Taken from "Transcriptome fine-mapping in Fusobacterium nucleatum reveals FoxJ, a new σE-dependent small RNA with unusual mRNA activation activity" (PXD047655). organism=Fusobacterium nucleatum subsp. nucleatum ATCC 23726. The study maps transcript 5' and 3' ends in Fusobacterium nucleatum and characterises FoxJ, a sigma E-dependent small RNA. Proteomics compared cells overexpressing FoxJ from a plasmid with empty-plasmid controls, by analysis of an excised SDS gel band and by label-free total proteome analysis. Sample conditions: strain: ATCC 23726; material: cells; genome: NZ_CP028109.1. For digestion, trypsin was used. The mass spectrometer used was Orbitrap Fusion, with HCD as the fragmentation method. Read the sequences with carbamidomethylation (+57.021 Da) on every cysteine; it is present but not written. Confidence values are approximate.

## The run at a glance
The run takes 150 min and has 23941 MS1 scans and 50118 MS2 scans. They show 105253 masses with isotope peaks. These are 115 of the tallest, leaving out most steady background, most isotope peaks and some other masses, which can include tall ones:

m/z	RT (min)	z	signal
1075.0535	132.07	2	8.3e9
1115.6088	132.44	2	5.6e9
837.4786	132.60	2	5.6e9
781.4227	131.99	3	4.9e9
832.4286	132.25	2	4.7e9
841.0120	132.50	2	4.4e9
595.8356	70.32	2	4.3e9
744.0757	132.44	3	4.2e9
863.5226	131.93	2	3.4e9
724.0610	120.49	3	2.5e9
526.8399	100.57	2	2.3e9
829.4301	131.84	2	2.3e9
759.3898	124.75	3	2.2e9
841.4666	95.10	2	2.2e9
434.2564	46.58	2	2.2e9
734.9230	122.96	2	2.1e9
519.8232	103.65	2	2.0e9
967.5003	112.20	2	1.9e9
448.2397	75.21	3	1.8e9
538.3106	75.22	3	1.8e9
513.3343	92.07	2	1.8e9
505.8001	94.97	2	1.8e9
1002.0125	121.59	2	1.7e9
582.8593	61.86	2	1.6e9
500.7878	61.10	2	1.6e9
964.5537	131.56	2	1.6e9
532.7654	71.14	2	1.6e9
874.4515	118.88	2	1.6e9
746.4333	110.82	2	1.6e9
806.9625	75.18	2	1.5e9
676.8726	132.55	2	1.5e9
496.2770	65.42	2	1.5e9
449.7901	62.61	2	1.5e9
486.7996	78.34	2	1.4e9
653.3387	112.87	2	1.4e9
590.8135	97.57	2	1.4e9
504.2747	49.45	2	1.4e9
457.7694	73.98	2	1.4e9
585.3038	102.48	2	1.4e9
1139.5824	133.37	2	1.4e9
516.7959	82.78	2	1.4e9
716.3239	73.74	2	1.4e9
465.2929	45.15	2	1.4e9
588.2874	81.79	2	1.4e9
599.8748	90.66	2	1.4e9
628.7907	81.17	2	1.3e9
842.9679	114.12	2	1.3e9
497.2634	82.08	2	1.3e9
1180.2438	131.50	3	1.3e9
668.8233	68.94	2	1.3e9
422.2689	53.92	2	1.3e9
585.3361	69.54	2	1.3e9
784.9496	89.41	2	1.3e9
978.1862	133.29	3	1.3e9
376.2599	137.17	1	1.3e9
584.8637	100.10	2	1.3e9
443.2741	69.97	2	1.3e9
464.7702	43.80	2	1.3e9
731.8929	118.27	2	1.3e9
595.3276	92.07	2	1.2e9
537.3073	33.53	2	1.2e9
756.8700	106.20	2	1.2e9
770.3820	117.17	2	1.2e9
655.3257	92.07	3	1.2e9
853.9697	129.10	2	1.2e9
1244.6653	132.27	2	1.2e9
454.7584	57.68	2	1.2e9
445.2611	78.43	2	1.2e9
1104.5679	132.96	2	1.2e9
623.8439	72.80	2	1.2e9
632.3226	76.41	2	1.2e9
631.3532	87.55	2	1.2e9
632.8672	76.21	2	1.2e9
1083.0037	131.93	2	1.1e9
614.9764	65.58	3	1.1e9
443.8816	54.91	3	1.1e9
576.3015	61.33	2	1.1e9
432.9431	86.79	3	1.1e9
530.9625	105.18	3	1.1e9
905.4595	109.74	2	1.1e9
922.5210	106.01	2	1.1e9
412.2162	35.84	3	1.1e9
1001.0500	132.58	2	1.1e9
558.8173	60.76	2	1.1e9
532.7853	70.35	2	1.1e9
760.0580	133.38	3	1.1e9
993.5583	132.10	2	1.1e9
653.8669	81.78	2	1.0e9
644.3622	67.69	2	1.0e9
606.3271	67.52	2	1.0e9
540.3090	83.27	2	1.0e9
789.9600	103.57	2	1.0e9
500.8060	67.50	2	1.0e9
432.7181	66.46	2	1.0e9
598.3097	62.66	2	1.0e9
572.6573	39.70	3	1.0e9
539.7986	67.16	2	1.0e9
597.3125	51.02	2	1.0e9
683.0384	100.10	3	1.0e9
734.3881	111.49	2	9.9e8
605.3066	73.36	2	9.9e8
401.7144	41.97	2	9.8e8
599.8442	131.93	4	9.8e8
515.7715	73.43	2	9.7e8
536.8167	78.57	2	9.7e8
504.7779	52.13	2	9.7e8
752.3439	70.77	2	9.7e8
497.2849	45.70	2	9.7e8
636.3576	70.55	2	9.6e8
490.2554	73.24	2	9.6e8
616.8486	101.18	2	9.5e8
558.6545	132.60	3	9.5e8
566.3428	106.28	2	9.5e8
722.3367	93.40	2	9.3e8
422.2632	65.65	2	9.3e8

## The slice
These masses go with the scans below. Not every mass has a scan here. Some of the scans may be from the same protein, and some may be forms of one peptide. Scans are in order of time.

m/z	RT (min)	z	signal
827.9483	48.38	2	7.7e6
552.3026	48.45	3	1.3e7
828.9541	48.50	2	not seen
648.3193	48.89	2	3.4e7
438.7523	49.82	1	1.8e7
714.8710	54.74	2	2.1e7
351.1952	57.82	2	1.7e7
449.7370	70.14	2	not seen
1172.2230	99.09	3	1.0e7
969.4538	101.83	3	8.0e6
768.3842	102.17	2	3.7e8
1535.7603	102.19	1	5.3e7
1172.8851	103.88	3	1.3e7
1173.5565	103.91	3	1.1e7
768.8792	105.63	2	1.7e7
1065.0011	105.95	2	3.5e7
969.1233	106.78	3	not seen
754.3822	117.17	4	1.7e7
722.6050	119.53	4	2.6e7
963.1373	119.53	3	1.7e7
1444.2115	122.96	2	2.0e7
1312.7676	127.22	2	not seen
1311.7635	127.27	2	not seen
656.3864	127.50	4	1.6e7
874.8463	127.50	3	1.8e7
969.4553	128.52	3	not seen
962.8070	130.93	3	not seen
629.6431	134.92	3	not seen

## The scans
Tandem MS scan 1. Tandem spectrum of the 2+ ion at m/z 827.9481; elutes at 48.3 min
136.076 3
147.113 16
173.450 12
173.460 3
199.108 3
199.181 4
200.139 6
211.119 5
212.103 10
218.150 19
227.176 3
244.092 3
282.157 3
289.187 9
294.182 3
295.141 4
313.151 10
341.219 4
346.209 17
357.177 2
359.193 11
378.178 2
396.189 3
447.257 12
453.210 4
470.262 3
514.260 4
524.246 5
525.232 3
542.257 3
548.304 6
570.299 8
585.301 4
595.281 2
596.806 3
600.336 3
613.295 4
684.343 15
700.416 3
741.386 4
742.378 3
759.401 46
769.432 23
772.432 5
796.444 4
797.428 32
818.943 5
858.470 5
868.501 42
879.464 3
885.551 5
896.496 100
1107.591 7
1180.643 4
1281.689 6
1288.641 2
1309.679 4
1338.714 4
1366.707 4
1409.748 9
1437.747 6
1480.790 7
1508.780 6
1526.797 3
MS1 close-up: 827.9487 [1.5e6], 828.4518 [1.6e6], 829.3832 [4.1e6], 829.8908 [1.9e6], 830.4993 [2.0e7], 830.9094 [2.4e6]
Peak labels: 147.113 = y1+, 200.139 = y2-H2O+, 211.119 = b2-NH3+, 212.103 = int. PN, 218.150 = y2+, 244.092 = int. EN, 282.157 = b3-NH3+, 289.187 = y3+, 295.141 = int. PNT-H2O, 313.151 = int. PNT, 346.209 = y4+, 357.177 = int. ENI, 447.257 = y5+, 542.257 = int. PNTTGA, 548.304 = y6+, 570.299 = b6+, 684.343 = b7+, 741.386 = y8-H2O+, 742.378 = y8-NH3+, 759.401 = y8+, 769.432 = a8+, 797.428 = b8+, 818.943 = prec-H2O++, 858.470 = y9+, 868.501 = a9+, 879.464 = b9-NH3+, 896.496 = b9+, 1107.591 = b11+, 1281.689 = a13+, 1309.679 = b13+, 1338.714 = y14-H2O+, 1366.707 = b14+, 1409.748 = y15-H2O+, 1437.747 = b15+, 1480.790 = a16+, 1508.780 = b16+
Best match: ARAAAENIVPNTTGAAK
Chance of being right: 99%

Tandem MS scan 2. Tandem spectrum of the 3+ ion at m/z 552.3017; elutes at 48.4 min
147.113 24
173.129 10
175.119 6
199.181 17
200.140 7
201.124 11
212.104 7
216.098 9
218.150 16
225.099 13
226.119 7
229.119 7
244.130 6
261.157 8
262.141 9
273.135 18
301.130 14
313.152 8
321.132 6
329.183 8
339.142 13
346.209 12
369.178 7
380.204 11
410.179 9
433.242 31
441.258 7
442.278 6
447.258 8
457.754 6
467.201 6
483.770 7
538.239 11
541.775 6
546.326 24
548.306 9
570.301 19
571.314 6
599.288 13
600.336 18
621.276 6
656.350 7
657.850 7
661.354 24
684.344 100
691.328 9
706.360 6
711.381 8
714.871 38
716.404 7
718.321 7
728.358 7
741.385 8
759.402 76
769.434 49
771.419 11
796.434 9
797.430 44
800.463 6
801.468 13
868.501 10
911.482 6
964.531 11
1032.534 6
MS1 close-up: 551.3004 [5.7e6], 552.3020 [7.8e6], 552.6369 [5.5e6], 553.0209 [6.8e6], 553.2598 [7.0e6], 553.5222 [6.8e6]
The same neutral mass as scan 1, at another charge and at about the same time. Recurring here: scan 1's b7+, b8+, y1+, y2+, y4+, y5+, y6+ and y8+.
Peak labels: 147.113 = y1+, 200.140 = y2-H2O+, 201.124 = y2-NH3+, 218.150 = y2+, 313.152 = int. PNT, 329.183 = y4-NH3+, 346.209 = y4+, 380.204 = y8++, 441.258 = b5+, 447.258 = y5+, 548.306 = y6+, 570.301 = b6+, 656.350 = a7+, 684.344 = b7+, 741.385 = y8-H2O+, 759.402 = y8+, 769.434 = a8+, 797.430 = b8+
Best match: ARAAAENIVPNTTGAAK
Chance of being right: 99%

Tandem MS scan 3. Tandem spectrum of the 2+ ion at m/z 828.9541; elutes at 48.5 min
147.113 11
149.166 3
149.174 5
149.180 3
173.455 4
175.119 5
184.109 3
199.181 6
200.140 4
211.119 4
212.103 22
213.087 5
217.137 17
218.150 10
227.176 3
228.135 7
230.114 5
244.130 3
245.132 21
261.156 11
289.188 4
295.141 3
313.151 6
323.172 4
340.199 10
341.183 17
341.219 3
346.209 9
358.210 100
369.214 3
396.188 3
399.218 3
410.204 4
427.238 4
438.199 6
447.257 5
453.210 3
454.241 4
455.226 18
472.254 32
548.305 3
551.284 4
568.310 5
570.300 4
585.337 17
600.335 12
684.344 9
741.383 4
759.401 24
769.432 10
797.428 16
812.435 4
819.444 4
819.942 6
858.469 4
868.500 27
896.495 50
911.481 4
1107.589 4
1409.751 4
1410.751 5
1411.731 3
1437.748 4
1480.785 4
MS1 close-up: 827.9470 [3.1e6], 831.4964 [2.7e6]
Peak labels: 147.113 = y1+, 200.140 = y2-H2O+, 211.119 = b2-NH3+, 212.103 = int. TGA-H2O, 218.150 = y2+, 230.114 = int. TGA, 289.188 = y3+, 295.141 = int. PNT-H2O, 313.151 = int. PNT, 346.209 = y4+, 399.218 = b8++, 447.257 = y5+, 548.305 = y6+, 570.300 = b6+, 684.344 = b7+, 759.401 = y8+, 769.432 = a8+, 797.428 = b8+, 858.469 = y9+, 868.500 = a9+, 896.495 = b9+, 1107.589 = b11+, 1409.751 = y15-H2O+, 1410.751 = y15-H2O+ isotope, 1437.748 = b15+
Best match: ARAAAENIVPNTTGAAK selected as M+2
Chance of being right: 99%

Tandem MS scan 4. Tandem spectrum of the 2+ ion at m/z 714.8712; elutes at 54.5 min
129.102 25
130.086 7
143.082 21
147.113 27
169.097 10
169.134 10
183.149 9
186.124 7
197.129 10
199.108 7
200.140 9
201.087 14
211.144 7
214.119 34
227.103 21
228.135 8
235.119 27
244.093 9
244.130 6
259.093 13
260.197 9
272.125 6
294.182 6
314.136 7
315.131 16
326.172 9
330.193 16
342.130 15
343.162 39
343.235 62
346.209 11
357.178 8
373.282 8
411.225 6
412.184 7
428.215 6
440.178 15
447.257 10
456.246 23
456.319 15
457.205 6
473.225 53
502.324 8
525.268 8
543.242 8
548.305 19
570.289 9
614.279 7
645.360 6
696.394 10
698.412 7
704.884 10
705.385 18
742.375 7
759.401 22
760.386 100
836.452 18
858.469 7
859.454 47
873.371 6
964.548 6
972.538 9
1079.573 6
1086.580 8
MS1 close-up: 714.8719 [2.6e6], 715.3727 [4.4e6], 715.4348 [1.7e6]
Compared with scan 1, this peptide measures about 226.15 Da lighter. Shared peaks include scan 1's y1+, y4+, y5+ and y6+.
Peak labels: 129.102 = y1-H2O+, 130.086 = y1-NH3+, 143.082 = b2+, 147.113 = y1+, 186.124 = a3+, 200.140 = y2-H2O+, 214.119 = b3+, 272.125 = int. AAE, 314.136 = int. PN[Deamidated]T, 315.131 = int. AEN, 343.162 = b4+, 346.209 = y4+, 357.178 = int. ENI, 428.215 = int. AENI, 440.178 = b5-NH3+, 447.257 = y5+, 456.246 = int. ENIV, 457.205 = b5+, 543.242 = int. PN[Deamidated]TTGA, 548.305 = y6+, 570.289 = b6+, 742.375 = y8-H2O+, 760.386 = y8+, 859.454 = y9+, 972.538 = y10+, 1086.580 = y11+
Best match: AAAENIVPN[Deamidated]TTGAAK
Chance of being right: 98%

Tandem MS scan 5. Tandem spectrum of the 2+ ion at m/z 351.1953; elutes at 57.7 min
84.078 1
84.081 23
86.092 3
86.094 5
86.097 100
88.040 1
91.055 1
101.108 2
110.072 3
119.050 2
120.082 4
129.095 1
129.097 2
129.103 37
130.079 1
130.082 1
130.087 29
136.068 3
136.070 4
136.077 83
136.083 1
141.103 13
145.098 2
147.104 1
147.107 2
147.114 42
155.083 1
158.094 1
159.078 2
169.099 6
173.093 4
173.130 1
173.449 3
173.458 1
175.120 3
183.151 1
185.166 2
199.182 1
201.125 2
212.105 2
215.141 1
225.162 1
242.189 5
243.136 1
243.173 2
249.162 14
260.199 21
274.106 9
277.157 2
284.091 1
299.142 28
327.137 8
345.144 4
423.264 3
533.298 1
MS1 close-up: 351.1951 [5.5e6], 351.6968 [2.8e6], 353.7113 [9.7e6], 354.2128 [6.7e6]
Peak labels: 84.081 = imm K-NH3, 86.097 = imm L/I, 88.040 = imm D, 101.108 = imm K, 129.103 = y1-H2O+, 130.087 = y1-NH3+, 141.103 = a2+, 145.098 = int. AT-CO, 147.114 = y1+, 155.083 = int. AT-H2O, 159.078 = int. TG, 169.099 = b2+, 173.093 = int. AT, 242.189 = y2-H2O+, 243.173 = y2-NH3+, 260.199 = y2+, 274.106 = int. TGD, 533.298 = y5+
Best match: PATGDLK
Chance of being right: 65%
Runners-up: something unlisted 35%

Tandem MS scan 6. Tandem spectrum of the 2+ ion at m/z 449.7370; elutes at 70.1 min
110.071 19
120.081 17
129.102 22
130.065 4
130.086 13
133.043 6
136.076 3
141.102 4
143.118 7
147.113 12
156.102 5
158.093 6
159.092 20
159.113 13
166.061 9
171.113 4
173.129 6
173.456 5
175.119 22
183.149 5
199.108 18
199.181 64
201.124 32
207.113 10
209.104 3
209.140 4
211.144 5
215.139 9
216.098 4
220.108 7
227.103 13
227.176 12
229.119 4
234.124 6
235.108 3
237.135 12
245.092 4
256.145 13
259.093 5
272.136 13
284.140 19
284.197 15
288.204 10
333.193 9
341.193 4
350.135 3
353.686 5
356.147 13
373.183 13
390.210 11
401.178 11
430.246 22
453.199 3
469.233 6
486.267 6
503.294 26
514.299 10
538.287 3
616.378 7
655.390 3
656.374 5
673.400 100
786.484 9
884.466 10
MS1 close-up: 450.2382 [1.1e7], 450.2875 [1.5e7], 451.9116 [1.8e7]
Peak labels: 129.102 = y1-H2O+, 130.086 = y1-NH3+, 147.113 = y1+, 159.092 = imm W, 199.108 = a2+, 227.103 = b2+, 333.193 = y2+, 356.147 = b3+, 430.246 = y3+, 469.233 = b4+
Best match: PEELPWK
Chance of being right: 60%
Runners-up: something unlisted 40%

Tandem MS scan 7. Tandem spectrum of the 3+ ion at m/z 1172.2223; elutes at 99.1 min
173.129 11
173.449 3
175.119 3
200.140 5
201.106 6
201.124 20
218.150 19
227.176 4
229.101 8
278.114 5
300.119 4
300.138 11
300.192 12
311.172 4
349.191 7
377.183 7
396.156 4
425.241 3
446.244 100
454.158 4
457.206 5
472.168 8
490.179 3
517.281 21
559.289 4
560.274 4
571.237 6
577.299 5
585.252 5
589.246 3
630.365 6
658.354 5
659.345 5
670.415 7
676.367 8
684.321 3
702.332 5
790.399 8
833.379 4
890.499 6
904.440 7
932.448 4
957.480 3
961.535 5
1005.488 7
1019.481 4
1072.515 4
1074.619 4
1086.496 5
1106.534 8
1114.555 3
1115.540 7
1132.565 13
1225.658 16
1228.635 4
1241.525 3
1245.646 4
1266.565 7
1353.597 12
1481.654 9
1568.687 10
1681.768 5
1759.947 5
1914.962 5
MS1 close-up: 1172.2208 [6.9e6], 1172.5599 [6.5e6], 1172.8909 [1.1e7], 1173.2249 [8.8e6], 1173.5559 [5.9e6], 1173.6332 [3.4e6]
Peak labels: 173.129 = a2+, 200.140 = y2-H2O+, 201.106 = int. PM-CO, 201.124 = b2+, 218.150 = y2+, 227.176 = int. IL, 229.101 = int. PM, 278.114 = int. YN, 300.138 = int. APM, 300.192 = b3+, 349.191 = y3+, 377.183 = int. VYN, 446.244 = y4+, 457.206 = int. NDNI, 517.281 = y5+, 559.289 = b5-H2O+, 560.274 = b5-NH3+, 577.299 = b5+, 630.365 = y6+, 658.354 = b6-H2O+, 659.345 = b6-NH3+, 676.367 = b6+, 904.440 = y8+, 932.448 = y18-H2O++, 1005.488 = y9+, 1019.481 = b9+, 1106.534 = y10+, 1114.555 = b10-H2O+, 1115.540 = b10-NH3+, 1132.565 = b10+, 1245.646 = b11+, 1266.565 = y11+, 1353.597 = y12+, 1481.654 = y14+, 1568.687 = y15+, 1681.768 = y16+
Best match: TVVYNVNDNILDGSETVISGASCTTNCLAPMAK
Chance of being right: 99%

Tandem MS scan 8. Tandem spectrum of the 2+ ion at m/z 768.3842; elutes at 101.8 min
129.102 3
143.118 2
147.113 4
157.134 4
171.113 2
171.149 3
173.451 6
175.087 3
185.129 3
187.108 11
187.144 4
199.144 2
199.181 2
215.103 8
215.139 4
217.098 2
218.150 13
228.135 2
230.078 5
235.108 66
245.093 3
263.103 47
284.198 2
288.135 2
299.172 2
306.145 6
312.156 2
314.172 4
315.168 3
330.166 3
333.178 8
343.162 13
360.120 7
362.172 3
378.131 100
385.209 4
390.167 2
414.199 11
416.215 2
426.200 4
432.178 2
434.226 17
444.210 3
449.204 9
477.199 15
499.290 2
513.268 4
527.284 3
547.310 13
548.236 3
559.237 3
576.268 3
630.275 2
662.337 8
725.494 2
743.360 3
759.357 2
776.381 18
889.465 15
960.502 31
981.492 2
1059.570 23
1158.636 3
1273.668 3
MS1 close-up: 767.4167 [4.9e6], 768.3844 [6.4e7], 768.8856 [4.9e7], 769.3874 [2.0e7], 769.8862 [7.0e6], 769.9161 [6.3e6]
Peak labels: 129.102 = y1-H2O+, 143.118 = int. VA-CO, 147.113 = y1+, 157.134 = int. AI-CO, 171.113 = int. VA, 171.149 = int. VV-CO, 185.129 = int. AI, 187.108 = int. DV-CO, 187.144 = int. LT-CO, 199.144 = int. VV, 215.103 = int. DV, 215.139 = int. LT, 218.150 = y2+, 228.135 = int. IN, 230.078 = int. ND, 235.108 = a2+, 245.093 = b2-H2O+, 263.103 = b2+, 284.198 = int. VAI, 299.172 = int. AIN, 312.156 = int. DLT-H2O, 314.172 = int. DVV, 315.168 = y3-H2O+, 330.166 = int. DLT, 333.178 = y3+, 343.162 = int. IND, 360.120 = b3-H2O+, 362.172 = int. FDV, 378.131 = b3+, 385.209 = int. DVVA, 414.199 = int. AIND, 416.215 = y4-H2O+, 434.226 = y4+, 444.210 = int. NDLT, 449.204 = a4+, 477.199 = b4+, 547.310 = y5+, 576.268 = b5+, 662.337 = y6+, 759.357 = y7-NH3+, 776.381 = y7+, 889.465 = y8+, 960.502 = y9+, 1059.570 = y10+, 1158.636 = y11+, 1273.668 = y12+
Best match: DFDVVAINDLTDAK
Chance of being right: 99%

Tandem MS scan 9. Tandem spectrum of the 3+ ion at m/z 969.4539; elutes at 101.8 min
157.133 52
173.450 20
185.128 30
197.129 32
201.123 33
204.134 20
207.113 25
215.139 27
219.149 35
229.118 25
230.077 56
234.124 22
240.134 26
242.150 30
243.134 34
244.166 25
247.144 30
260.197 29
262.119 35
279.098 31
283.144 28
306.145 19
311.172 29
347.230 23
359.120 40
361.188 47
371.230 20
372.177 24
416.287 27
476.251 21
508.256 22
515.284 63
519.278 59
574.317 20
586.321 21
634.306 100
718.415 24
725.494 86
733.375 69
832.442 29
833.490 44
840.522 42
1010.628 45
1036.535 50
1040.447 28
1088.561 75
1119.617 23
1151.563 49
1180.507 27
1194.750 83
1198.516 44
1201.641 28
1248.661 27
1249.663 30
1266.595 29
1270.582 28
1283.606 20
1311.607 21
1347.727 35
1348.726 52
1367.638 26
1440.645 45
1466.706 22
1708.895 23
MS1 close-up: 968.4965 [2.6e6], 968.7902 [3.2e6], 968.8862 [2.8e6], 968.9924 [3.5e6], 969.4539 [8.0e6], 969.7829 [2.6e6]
Peak labels: 260.197 = y2+, 279.098 = b2+, 347.230 = y3+, 519.278 = y5+, 634.306 = y6+, 733.375 = y7+, 832.442 = y8+, 1036.535 = y10+, 1040.447 = b9+, 1151.563 = y11+, 1180.507 = b11-H2O+, 1198.516 = b11+, 1266.595 = y12+, 1283.606 = a12+, 1311.607 = b12+, 1367.638 = y13+, 1440.645 = b13+, 1466.706 = y14+
Best match: YDSAQGRFDGTIEVTDDGFVVN[Deamidated]GDSIK
Chance of being right: 99%

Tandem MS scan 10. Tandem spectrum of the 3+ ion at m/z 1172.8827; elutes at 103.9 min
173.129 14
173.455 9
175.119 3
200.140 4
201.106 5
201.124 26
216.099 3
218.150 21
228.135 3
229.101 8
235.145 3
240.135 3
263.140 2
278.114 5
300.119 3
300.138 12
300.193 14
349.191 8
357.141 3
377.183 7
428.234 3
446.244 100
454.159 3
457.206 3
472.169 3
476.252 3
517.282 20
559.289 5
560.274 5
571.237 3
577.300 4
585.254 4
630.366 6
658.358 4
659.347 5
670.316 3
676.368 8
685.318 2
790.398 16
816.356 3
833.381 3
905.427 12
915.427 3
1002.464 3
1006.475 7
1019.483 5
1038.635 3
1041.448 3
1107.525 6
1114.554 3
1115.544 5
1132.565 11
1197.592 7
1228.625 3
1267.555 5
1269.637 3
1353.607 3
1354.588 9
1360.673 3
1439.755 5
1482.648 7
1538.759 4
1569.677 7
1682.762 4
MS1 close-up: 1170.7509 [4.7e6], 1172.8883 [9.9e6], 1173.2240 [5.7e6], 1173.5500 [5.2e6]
Peak labels: 173.129 = a2+, 200.140 = y2-H2O+, 201.124 = b2+, 216.099 = int. SGA, 218.150 = y2+, 300.193 = b3+, 377.183 = int. VYN, 476.252 = int. VVYN, 559.289 = b5-H2O+, 560.274 = b5-NH3+, 577.300 = b5+, 658.358 = b6-H2O+, 659.347 = b6-NH3+, 676.368 = b6+, 1002.464 = b9-NH3+, 1019.483 = b9+
Best match: TVVYNVNDNVLDGSETVISGASCTTNCLAPM[Oxidation]AK
Chance of being right: 65%
Runners-up: TVVYNVNDNLVDGSETVISGASCTTNCLAPM[Oxidation]AK 25%
The peaks leave doubt about the order of one residue pair.

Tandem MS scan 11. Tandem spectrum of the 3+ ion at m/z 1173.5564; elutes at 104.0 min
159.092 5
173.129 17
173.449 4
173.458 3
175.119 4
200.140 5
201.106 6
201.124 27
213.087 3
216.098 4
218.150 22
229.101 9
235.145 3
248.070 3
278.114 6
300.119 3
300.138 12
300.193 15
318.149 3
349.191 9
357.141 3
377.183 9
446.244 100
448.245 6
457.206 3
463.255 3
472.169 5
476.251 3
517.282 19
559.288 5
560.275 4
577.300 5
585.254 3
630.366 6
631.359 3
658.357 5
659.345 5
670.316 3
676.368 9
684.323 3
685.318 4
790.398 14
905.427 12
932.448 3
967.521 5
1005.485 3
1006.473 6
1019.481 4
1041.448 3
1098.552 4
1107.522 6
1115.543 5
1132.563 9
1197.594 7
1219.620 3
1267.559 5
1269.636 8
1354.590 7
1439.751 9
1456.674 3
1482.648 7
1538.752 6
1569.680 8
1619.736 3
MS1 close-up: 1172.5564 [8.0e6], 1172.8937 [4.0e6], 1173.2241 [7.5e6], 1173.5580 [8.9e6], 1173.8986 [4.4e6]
Peak labels: 173.129 = a2+, 200.140 = y2-H2O+, 201.124 = b2+, 216.098 = int. SGA, 218.150 = y2+, 300.193 = b3+, 377.183 = int. VYN, 463.255 = b4+, 476.251 = int. VVYN, 559.288 = b5-H2O+, 560.275 = b5-NH3+, 577.300 = b5+, 658.357 = b6-H2O+, 659.345 = b6-NH3+, 676.368 = b6+, 1019.481 = b9+
Best match: TVVYNVNDNVLDGSETVISGASCTTNCLAPM[Oxidation]AK selected as M+2
Chance of being right: 80%
Runners-up: something unlisted 20%

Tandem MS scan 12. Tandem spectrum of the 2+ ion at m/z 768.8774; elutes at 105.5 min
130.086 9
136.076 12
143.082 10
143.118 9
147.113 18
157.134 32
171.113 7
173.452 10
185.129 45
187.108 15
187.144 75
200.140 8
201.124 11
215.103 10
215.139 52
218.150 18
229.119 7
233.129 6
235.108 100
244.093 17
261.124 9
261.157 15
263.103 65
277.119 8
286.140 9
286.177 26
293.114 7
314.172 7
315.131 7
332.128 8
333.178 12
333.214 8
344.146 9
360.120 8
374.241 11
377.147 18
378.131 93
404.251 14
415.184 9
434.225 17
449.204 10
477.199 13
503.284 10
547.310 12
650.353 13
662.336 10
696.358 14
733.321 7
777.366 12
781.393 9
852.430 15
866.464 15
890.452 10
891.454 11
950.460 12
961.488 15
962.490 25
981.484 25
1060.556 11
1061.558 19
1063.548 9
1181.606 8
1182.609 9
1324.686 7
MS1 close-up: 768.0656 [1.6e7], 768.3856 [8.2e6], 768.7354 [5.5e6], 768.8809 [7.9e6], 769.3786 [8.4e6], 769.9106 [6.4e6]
Relative to scan 8, the neutral mass is about 0.99 Da heavier. The peaks in common include scan 8's b3+, b4+, y1+, y2+, y3+, y4+, y5+ and y6+. Moved by the same mass: scan 8's y7+ to 777.366, y8+ to 890.452, y9+ to 961.488, y10+ to 1060.556.
Peak labels: 130.086 = y1-NH3+, 147.113 = y1+, 200.140 = y2-H2O+, 201.124 = y2-NH3+, 218.150 = y2+, 235.108 = a2+, 263.103 = b2+, 314.172 = int. DVV, 333.178 = y3+, 344.146 = int. IN[Deamidated]D, 360.120 = b3-H2O+, 378.131 = b3+, 415.184 = int. AIN[Deamidated]D, 434.225 = y4+, 449.204 = a4+, 477.199 = b4+, 547.310 = y5+, 662.336 = y6+, 777.366 = y7+, 890.452 = y8+, 891.454 = y8+ isotope, 961.488 = y9+, 1060.556 = y10+
Best match: DFDVVAIN[Deamidated]DLTDAK
Chance of being right: 99%

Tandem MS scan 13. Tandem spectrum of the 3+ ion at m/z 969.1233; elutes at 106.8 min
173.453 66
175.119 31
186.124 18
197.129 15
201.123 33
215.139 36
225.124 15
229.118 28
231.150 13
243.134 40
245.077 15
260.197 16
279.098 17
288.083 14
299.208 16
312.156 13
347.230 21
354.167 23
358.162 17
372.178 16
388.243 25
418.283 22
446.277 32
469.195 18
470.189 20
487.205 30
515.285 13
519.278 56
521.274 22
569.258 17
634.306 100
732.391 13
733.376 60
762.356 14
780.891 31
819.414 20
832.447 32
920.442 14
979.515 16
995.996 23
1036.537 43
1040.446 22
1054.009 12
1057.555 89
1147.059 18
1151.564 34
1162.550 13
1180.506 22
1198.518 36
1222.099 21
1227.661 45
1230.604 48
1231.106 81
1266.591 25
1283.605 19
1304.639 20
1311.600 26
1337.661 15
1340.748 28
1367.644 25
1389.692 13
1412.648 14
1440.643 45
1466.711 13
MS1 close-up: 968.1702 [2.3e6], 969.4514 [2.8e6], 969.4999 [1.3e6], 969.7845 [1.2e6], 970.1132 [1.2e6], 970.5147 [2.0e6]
Relative to scan 9, this peptide measures about 0.99 Da lighter. Recurring here: that scan's b2+, b9+, b11+, b12+, b13+, y2+, y3+ and y5+. Shifted by that mass: scan 9's y7+ to 732.391.
Peak labels: 260.197 = y2+, 279.098 = b2+, 347.230 = y3+, 519.278 = y5+, 732.391 = y7+, 1040.446 = b9+, 1162.550 = y22-NH3++, 1180.506 = b11-H2O+, 1198.518 = b11+, 1283.605 = a12+, 1311.600 = b12+, 1412.648 = a13+, 1440.643 = b13+
Best match: YDSAQGRFDGTIEVTDDGFVVNGDSIK
Chance of being right: 90%

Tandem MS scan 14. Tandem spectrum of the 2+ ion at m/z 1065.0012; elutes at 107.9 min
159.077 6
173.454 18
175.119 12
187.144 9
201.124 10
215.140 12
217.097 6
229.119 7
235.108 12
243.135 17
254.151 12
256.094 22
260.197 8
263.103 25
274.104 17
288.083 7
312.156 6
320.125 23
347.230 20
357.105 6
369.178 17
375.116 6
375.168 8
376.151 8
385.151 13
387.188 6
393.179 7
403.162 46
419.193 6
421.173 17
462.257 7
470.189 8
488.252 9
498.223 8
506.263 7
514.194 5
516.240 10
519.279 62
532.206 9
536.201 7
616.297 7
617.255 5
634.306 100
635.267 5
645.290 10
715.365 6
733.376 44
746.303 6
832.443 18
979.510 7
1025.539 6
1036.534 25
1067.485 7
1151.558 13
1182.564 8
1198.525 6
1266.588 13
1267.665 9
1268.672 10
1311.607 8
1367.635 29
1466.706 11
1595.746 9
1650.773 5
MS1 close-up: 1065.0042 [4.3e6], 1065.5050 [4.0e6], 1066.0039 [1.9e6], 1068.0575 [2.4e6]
Against scan 9, the neutral mass is about 777.35 Da lighter. Recurring here: scan 9's y6+, y7+, y8+, y10+, y11+, y12+, y13+ and y14+. Moved by the same mass: scan 9's b11+ to 421.173 (b4+ here).
Peak labels: 159.077 = int. GT, 187.144 = int. TI-CO, 201.124 = int. VT, 215.140 = int. TI, 229.119 = int. EV, 235.108 = a2+, 243.135 = int. IE, 256.094 = int. DGT-H2O, 260.197 = y2+, 263.103 = b2+, 274.104 = int. DGT, 288.083 = int. DDG, 320.125 = b3+, 347.230 = y3+, 375.116 = int. N[Deamidated]GDS, 387.188 = int. DGTI, 393.179 = a4+, 403.162 = b4-H2O+, 419.193 = int. DGFV, 421.173 = b4+, 462.257 = y4+, 519.279 = y5+, 616.297 = y6-H2O+, 634.306 = y6+, 645.290 = b6-H2O+, 715.365 = y7-H2O+, 733.376 = y7+, 832.443 = y8+, 979.510 = y9+, 1036.534 = y10+, 1151.558 = y11+, 1266.588 = y12+, 1367.635 = y13+, 1466.706 = y14+, 1595.746 = y15+
Best match: FDGTIEVTDDGFVVN[Deamidated]GDSIK
Chance of being right: 99%

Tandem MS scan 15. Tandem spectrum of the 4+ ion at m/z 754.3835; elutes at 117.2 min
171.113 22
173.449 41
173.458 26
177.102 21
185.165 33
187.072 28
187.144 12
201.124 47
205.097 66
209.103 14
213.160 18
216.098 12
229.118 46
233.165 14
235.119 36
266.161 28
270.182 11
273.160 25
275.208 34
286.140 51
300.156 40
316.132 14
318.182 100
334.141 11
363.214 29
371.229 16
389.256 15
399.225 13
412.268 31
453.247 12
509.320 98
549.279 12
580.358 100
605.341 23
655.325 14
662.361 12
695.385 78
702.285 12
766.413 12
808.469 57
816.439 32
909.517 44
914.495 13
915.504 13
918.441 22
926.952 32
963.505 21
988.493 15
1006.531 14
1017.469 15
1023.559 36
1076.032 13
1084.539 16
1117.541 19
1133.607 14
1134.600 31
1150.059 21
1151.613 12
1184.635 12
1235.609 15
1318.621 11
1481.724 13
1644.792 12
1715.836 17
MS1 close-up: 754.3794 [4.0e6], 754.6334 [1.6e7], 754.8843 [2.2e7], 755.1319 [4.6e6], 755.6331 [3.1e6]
Peak labels: 171.113 = int. GI, 177.102 = a2+, 185.165 = int. IV-CO, 187.072 = int. EG, 201.124 = int. VE-CO, 205.097 = b2+, 209.103 = int. HA, 213.160 = int. IV, 216.098 = int. TN, 229.118 = int. VE, 235.119 = int. PH, 266.161 = int. HK, 270.182 = int. GIV, 275.208 = y2+, 286.140 = int. VEG, 300.156 = int. EGL, 316.132 = int. MTT-H2O, 318.182 = b3+, 334.141 = int. MTT, 363.214 = int. PHK, 399.225 = int. GIVE, 412.268 = y3+, 453.247 = int. TTIH, 509.320 = y4+, 580.358 = y5+, 695.385 = y6+, 808.469 = y7+, 909.517 = y8+, 918.441 = y16-NH3++, 926.952 = y16++, 1006.531 = y9-NH3+, 1023.559 = y9+, 1076.032 = y19-NH3++, 1084.539 = y19++, 1133.607 = y10-H2O+, 1134.600 = y10-NH3+, 1150.059 = y20++, 1151.613 = y10+, 1481.724 = y13+, 1644.792 = y14+, 1715.836 = y15+
Best match: FGIVEGLMTTIHAYTNDQNTLDAPHKK
Chance of being right: 99%

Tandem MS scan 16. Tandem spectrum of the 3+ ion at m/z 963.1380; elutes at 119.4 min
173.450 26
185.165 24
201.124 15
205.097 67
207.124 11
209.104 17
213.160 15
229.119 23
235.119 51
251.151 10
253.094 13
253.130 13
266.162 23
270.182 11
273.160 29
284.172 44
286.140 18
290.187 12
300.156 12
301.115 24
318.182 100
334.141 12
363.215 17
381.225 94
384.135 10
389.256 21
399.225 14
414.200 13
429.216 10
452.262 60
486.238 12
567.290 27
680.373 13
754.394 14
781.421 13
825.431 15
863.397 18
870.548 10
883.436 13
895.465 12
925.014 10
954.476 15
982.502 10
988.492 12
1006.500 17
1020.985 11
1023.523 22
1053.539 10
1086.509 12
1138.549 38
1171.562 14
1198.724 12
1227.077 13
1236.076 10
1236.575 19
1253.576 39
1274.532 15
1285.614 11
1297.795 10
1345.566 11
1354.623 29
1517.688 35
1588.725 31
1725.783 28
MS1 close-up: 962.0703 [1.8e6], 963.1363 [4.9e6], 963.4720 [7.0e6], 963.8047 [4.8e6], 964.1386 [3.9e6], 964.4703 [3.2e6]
Against scan 15, this peptide measures about 127.11 Da lighter. The peaks in common include that scan's b2+ and b3+. Shifted by that mass, divided by the ion's charge: scan 15's y13+ to 1354.623 (y12+ here), y14+ to 1517.688 (y13+ here), y15+ to 1588.725 (y14+ here), y16++ to 863.397 (y15++ here), y19++ to 1020.985 (y18++ here).
Peak labels: 185.165 = int. IV-CO, 201.124 = int. VE-CO, 205.097 = b2+, 207.124 = int. PH-CO, 209.104 = int. HA, 213.160 = int. IV, 229.119 = int. VE, 235.119 = int. PH, 251.151 = int. IH, 266.162 = y2-H2O+, 270.182 = int. GIV, 284.172 = y2+, 286.140 = int. VEG, 290.187 = a3+, 300.156 = int. EGL, 318.182 = b3+, 334.141 = int. MTT, 363.215 = y3-H2O+, 381.225 = y3+, 399.225 = int. GIVE, 452.262 = y4+, 567.290 = y5+, 680.373 = y6+, 781.421 = y7+, 863.397 = y15++, 895.465 = y8+, 1006.500 = y9-NH3+, 1020.985 = y18++, 1023.523 = y9+, 1086.509 = y19++, 1138.549 = y10+, 1171.562 = y21++, 1227.077 = y22-H2O++, 1236.076 = y22++, 1236.575 = y22++ isotope, 1253.576 = y11+, 1285.614 = y23++, 1354.623 = y12+, 1517.688 = y13+, 1588.725 = y14+, 1725.783 = y15+
Best match: FGIVEGLMTTIHAYTN[Deamidated]DQNTLDAPHK
Chance of being right: 99%

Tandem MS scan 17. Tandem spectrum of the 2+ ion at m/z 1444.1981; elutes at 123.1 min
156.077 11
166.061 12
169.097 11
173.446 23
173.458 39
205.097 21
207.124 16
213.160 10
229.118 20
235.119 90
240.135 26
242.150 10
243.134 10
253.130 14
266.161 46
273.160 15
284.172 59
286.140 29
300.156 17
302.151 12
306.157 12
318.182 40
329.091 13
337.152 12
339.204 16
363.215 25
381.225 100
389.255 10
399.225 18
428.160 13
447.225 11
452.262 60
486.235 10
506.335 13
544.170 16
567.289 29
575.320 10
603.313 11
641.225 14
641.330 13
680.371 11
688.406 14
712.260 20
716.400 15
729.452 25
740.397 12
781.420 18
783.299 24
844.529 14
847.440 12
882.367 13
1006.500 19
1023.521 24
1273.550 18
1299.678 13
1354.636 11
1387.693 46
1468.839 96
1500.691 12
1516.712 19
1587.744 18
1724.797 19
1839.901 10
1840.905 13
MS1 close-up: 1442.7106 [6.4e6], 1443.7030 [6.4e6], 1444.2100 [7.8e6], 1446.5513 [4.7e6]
Peak labels: 205.097 = b2+, 266.161 = y2-H2O+, 284.172 = y2+, 286.140 = int. VEG, 300.156 = int. EGL, 302.151 = int. GLM, 306.157 = int. APH, 318.182 = b3+, 363.215 = y3-H2O+, 381.225 = y3+, 399.225 = int. GIVE, 447.225 = int. LMTT, 452.262 = y4+, 567.289 = y5+, 575.320 = a6+, 603.313 = b6+, 680.371 = y6+, 688.406 = a7+, 716.400 = b7+, 781.420 = y7+, 847.440 = b8+, 1006.500 = y9-NH3+, 1023.521 = y9+, 1299.678 = b12+, 1516.712 = y13+, 1587.744 = y14+, 1724.797 = y15+
Best match: FGIVEGLMTTIHAYTNDQNTLDAPHK selected as M+1
Chance of being right: 85%
Runners-up: something unlisted 15%

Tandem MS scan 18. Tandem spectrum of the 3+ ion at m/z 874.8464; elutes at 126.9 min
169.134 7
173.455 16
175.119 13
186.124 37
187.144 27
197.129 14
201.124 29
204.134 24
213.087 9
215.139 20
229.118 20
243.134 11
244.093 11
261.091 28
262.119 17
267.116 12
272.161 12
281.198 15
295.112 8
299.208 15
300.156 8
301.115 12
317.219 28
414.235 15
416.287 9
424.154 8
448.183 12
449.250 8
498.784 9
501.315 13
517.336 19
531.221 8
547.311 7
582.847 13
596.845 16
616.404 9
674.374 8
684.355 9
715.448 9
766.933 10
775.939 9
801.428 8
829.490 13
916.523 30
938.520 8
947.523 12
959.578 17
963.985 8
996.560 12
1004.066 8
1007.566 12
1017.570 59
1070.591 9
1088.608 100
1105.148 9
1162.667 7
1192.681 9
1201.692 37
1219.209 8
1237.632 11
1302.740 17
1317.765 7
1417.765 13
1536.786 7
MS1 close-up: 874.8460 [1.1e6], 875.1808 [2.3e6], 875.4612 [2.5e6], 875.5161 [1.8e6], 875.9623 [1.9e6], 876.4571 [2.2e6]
Peak labels: 186.124 = b2+, 204.134 = y2+, 244.093 = int. DGA, 272.161 = int. ITG, 281.198 = b3-H2O+, 299.208 = b3+, 317.219 = y3+, 414.235 = b4+, 416.287 = y4+, 449.250 = b9++, 498.784 = b10++, 517.336 = y5+, 547.311 = b11++, 596.845 = b12++, 616.404 = y6+, 766.933 = b16-H2O++, 775.939 = b16++, 938.520 = b19-H2O++, 947.523 = b19++, 959.578 = y9+, 996.560 = b10+, 1004.066 = b20++, 1105.148 = y22++, 1162.667 = y23++, 1192.681 = b12+, 1201.692 = b24-NH3++, 1219.209 = y24++, 1317.765 = y13+
Best match: GKLDGAAQRVPVITGSITELVTVLGK
Chance of being right: 99%
Further peaks fit a co-eluting peptide: FGGADTLATSNTIAAAIR [z=2] - 175.119 = y1+, 262.119 = b3+, 448.183 = b5+, 501.315 = y5+, 715.448 = y7+, 829.490 = y8+, 916.523 = y9+, 1017.570 = y10+, 1088.608 = y11+, 1302.740 = y13+, 1417.765 = y14+

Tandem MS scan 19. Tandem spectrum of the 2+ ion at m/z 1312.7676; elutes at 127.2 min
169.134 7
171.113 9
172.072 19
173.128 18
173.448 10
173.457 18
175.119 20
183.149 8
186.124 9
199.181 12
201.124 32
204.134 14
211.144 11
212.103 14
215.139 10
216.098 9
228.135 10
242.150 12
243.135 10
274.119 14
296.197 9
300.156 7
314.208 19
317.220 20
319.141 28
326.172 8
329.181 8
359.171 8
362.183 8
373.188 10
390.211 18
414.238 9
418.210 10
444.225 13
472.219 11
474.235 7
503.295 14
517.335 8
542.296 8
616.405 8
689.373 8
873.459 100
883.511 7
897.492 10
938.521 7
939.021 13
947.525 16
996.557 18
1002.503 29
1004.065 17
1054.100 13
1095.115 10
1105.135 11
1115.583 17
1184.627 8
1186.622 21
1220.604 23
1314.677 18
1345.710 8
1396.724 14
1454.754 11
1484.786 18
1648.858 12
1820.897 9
Peak labels: 186.124 = b2+, 204.134 = y2+, 317.220 = y3+, 414.238 = b4+, 517.335 = y5+, 542.296 = b6+, 616.405 = y6+, 897.492 = b9+, 938.521 = b19-H2O++, 939.021 = b19-NH3++, 947.525 = b19++, 996.557 = b10+, 1004.065 = b20++, 1095.115 = b22-H2O++
Best match: GKLDGAAQRVPVITGSITELVTVLGK selected as M+2
Chance of being right: 90%

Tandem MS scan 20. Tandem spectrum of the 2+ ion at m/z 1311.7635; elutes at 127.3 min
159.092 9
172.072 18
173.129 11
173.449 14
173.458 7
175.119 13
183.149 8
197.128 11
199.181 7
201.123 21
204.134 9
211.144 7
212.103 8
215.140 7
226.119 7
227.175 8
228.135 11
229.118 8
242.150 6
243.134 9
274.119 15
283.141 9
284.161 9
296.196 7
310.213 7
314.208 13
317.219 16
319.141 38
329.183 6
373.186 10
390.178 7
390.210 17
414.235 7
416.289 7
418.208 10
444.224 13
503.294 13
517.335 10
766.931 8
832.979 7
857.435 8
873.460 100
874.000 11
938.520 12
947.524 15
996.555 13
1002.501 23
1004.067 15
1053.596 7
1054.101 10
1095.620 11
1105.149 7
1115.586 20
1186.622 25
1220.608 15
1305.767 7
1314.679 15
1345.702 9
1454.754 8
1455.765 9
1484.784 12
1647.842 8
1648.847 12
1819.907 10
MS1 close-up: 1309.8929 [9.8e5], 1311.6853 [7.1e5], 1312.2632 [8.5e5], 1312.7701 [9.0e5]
The same neutral mass as scan 18, at another charge and at about the same time. Shared peaks include scan 18's b10+, b19++, b20++, y2+, y3+, y4+, y5+ and y22++.
Peak labels: 204.134 = y2+, 317.219 = y3+, 414.235 = b4+, 416.289 = y4+, 517.335 = y5+, 766.931 = b16-H2O++, 874.000 = b18-H2O++, 938.520 = b19-H2O++, 947.524 = b19++, 996.555 = b10+, 1004.067 = b20++, 1053.596 = b21++, 1054.101 = b21++ isotope, 1095.620 = b22-NH3++, 1105.149 = y22++, 1305.767 = b13+
Best match: GKLDGAAQRVPVITGSITELVTVLGK
Chance of being right: 90%

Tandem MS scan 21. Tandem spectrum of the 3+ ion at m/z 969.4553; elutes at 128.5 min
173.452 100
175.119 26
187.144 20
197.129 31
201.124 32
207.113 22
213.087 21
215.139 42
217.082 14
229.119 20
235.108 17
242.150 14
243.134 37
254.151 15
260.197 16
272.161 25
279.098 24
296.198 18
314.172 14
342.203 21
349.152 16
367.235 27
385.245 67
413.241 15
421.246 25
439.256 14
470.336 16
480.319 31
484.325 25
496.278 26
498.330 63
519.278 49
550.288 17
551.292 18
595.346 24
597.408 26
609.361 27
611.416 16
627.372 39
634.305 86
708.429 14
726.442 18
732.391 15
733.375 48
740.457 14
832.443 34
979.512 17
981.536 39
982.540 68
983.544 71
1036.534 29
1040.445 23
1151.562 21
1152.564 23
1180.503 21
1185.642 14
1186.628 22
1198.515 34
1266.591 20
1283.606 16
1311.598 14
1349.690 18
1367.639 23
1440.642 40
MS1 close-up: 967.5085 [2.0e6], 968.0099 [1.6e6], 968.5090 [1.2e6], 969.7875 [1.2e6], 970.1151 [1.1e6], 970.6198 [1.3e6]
The same precursor as scan 9, but 27 min later. Shared peaks include that scan's y5+, y6+, y7+, y8+, y10+, y11+, y12+ and y13+.
Peak labels: 254.151 = int. GTI-H2O, 260.197 = y2+, 272.161 = int. GTI, 279.098 = b2+, 314.172 = int. VVN[Deamidated], 342.203 = int. IEV, 519.278 = y5+, 634.305 = y6+, 733.375 = y7+, 832.443 = y8+, 979.512 = y9+, 1036.534 = y10+, 1040.445 = b9+, 1151.562 = y11+, 1152.564 = y11+ isotope, 1180.503 = b11-H2O+, 1198.515 = b11+, 1266.591 = y12+, 1283.606 = a12+, 1311.598 = b12+, 1367.639 = y13+, 1440.642 = b13+
Best match: YDSAQGRFDGTIEVTDDGFVVN[Deamidated]GDSIK
Chance of being right: 99%

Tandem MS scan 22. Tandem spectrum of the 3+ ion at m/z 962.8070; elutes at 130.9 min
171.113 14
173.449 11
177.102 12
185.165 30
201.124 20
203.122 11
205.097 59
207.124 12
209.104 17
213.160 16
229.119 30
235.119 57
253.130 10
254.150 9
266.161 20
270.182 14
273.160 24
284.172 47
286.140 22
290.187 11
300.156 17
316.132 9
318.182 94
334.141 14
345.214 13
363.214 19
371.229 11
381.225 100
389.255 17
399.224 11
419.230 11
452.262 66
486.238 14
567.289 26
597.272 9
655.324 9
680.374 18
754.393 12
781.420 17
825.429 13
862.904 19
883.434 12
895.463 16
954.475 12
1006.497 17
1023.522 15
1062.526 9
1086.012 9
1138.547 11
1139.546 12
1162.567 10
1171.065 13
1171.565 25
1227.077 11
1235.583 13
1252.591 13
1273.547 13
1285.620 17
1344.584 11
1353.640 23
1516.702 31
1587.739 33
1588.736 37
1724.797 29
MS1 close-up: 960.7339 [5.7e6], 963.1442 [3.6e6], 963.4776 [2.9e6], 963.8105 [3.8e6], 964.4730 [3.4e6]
Relative to scan 16, the neutral mass is about 0.99 Da lighter. Recurring here: that scan's y3+, y4+, y5+, y6+, y7+, y8+, y9+ and y10+. Shifted by that mass: scan 16's y11+ to 1252.591, y12+ to 1353.640, y13+ to 1516.702, y14+ to 1587.739, y15+ to 1724.797.
Peak labels: 171.113 = int. GI, 177.102 = a2+, 185.165 = int. IV-CO, 201.124 = int. VE-CO, 205.097 = b2+, 207.124 = int. PH-CO, 209.104 = int. HA, 213.160 = int. IV, 229.119 = int. VE, 235.119 = int. PH, 266.161 = y2-H2O+, 270.182 = int. GIV, 284.172 = y2+, 286.140 = int. VEG, 290.187 = a3+, 300.156 = int. EGL, 316.132 = int. MTT-H2O, 318.182 = b3+, 334.141 = int. MTT, 363.214 = y3-H2O+, 381.225 = y3+, 399.224 = int. GIVE, 452.262 = y4+, 567.289 = y5+, 680.374 = y6+, 781.420 = y7+, 862.904 = y15++, 895.463 = y8+, 1006.497 = y9-NH3+, 1023.522 = y9+, 1086.012 = y19++, 1138.547 = y10+, 1139.546 = y10+ isotope, 1171.065 = y21++, 1171.565 = y21++ isotope, 1227.077 = y22-NH3++, 1235.583 = y22++, 1252.591 = y11+, 1353.640 = y12+, 1516.702 = y13+, 1587.739 = y14+, 1588.736 = y14+ isotope, 1724.797 = y15+
Best match: FGIVEGLMTTIHAYTNDQNTLDAPHK
Chance of being right: 99%

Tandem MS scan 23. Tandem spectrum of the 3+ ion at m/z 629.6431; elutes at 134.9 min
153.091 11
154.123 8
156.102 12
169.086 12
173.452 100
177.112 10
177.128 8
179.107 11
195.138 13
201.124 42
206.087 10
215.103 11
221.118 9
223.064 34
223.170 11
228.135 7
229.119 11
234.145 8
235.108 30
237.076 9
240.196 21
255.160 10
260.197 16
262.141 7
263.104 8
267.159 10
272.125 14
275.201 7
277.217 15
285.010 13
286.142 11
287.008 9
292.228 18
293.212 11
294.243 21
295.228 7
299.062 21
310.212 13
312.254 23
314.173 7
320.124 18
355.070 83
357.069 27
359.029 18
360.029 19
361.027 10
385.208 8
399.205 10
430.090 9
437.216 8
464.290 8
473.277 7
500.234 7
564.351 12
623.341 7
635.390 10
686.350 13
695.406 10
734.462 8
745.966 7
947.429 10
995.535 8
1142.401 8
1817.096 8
Peak labels: 201.124 = a2+, 229.119 = b2+, 234.145 = y2+, 286.142 = b3+, 385.208 = b4+, 500.234 = b5+, 686.350 = y6+, 947.429 = y8+
Best match: DLGVDVVLECTGFFTSK
Chance of being right: 90%

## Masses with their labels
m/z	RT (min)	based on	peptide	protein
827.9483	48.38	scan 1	ARAAAENIVPNTTGAAK	gap
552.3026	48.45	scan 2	ARAAAENIVPNTTGAAK	gap
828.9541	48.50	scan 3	ARAAAENIVPNTTGAAK selected as M+2	gap
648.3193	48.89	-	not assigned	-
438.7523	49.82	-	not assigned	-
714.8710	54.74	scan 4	AAAENIVPN[Deamidated]TTGAAK	gap
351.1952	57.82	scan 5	PATGDLK (uncertain)	gap, if the peptide is right
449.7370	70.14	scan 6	PEELPWK (uncertain)	gap, if the peptide is right
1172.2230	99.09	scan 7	TVVYNVNDNILDGSETVISGASCTTNCLAPMAK	gap
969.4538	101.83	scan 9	YDSAQGRFDGTIEVTDDGFVVN[Deamidated]GDSIK	gap
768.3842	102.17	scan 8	DFDVVAINDLTDAK	gap
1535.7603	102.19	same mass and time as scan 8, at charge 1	DFDVVAINDLTDAK	gap
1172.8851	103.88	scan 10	TVVYNVNDNVLDGSETVISGASCTTNCLAPM[Oxidation]AK (uncertain)	a variant or close relative of gap, if the peptide is right
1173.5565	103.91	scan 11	TVVYNVNDNVLDGSETVISGASCTTNCLAPM[Oxidation]AK selected as M+2 (uncertain)	a variant or close relative of gap, if the peptide is right
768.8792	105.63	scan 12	DFDVVAIN[Deamidated]DLTDAK	gap
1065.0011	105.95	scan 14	FDGTIEVTDDGFVVN[Deamidated]GDSIK	gap
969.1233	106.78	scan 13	YDSAQGRFDGTIEVTDDGFVVNGDSIK	gap
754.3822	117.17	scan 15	FGIVEGLMTTIHAYTNDQNTLDAPHKK	gap
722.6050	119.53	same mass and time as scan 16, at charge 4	FGIVEGLMTTIHAYTN[Deamidated]DQNTLDAPHK	gap
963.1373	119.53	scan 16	FGIVEGLMTTIHAYTN[Deamidated]DQNTLDAPHK	gap
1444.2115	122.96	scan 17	FGIVEGLMTTIHAYTNDQNTLDAPHK selected as M+1	gap
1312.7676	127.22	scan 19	GKLDGAAQRVPVITGSITELVTVLGK selected as M+2	gap
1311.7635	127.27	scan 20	GKLDGAAQRVPVITGSITELVTVLGK	gap
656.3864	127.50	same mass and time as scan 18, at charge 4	GKLDGAAQRVPVITGSITELVTVLGK	gap
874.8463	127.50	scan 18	GKLDGAAQRVPVITGSITELVTVLGK	gap
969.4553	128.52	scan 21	YDSAQGRFDGTIEVTDDGFVVN[Deamidated]GDSIK	gap
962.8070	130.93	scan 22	FGIVEGLMTTIHAYTNDQNTLDAPHK	gap
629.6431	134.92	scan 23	DLGVDVVLECTGFFTSK	gap

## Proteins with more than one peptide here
- Scans 1, 2, 3, 4, 7, 8, 9, 12, 13, 14, 15, 16, 17, 18, 19, 20, 21, 22 and 23: 10 peptides of Glyceraldehyde-3-phosphate dehydrogenase (gap, D5RAR0). These scans cover residues 26-39, 47-73, 87-103, 129-161, 167-193, 199-215 and 226-251 of its 335 residues. Scans 5, 6, 10 and 11 may belong here too.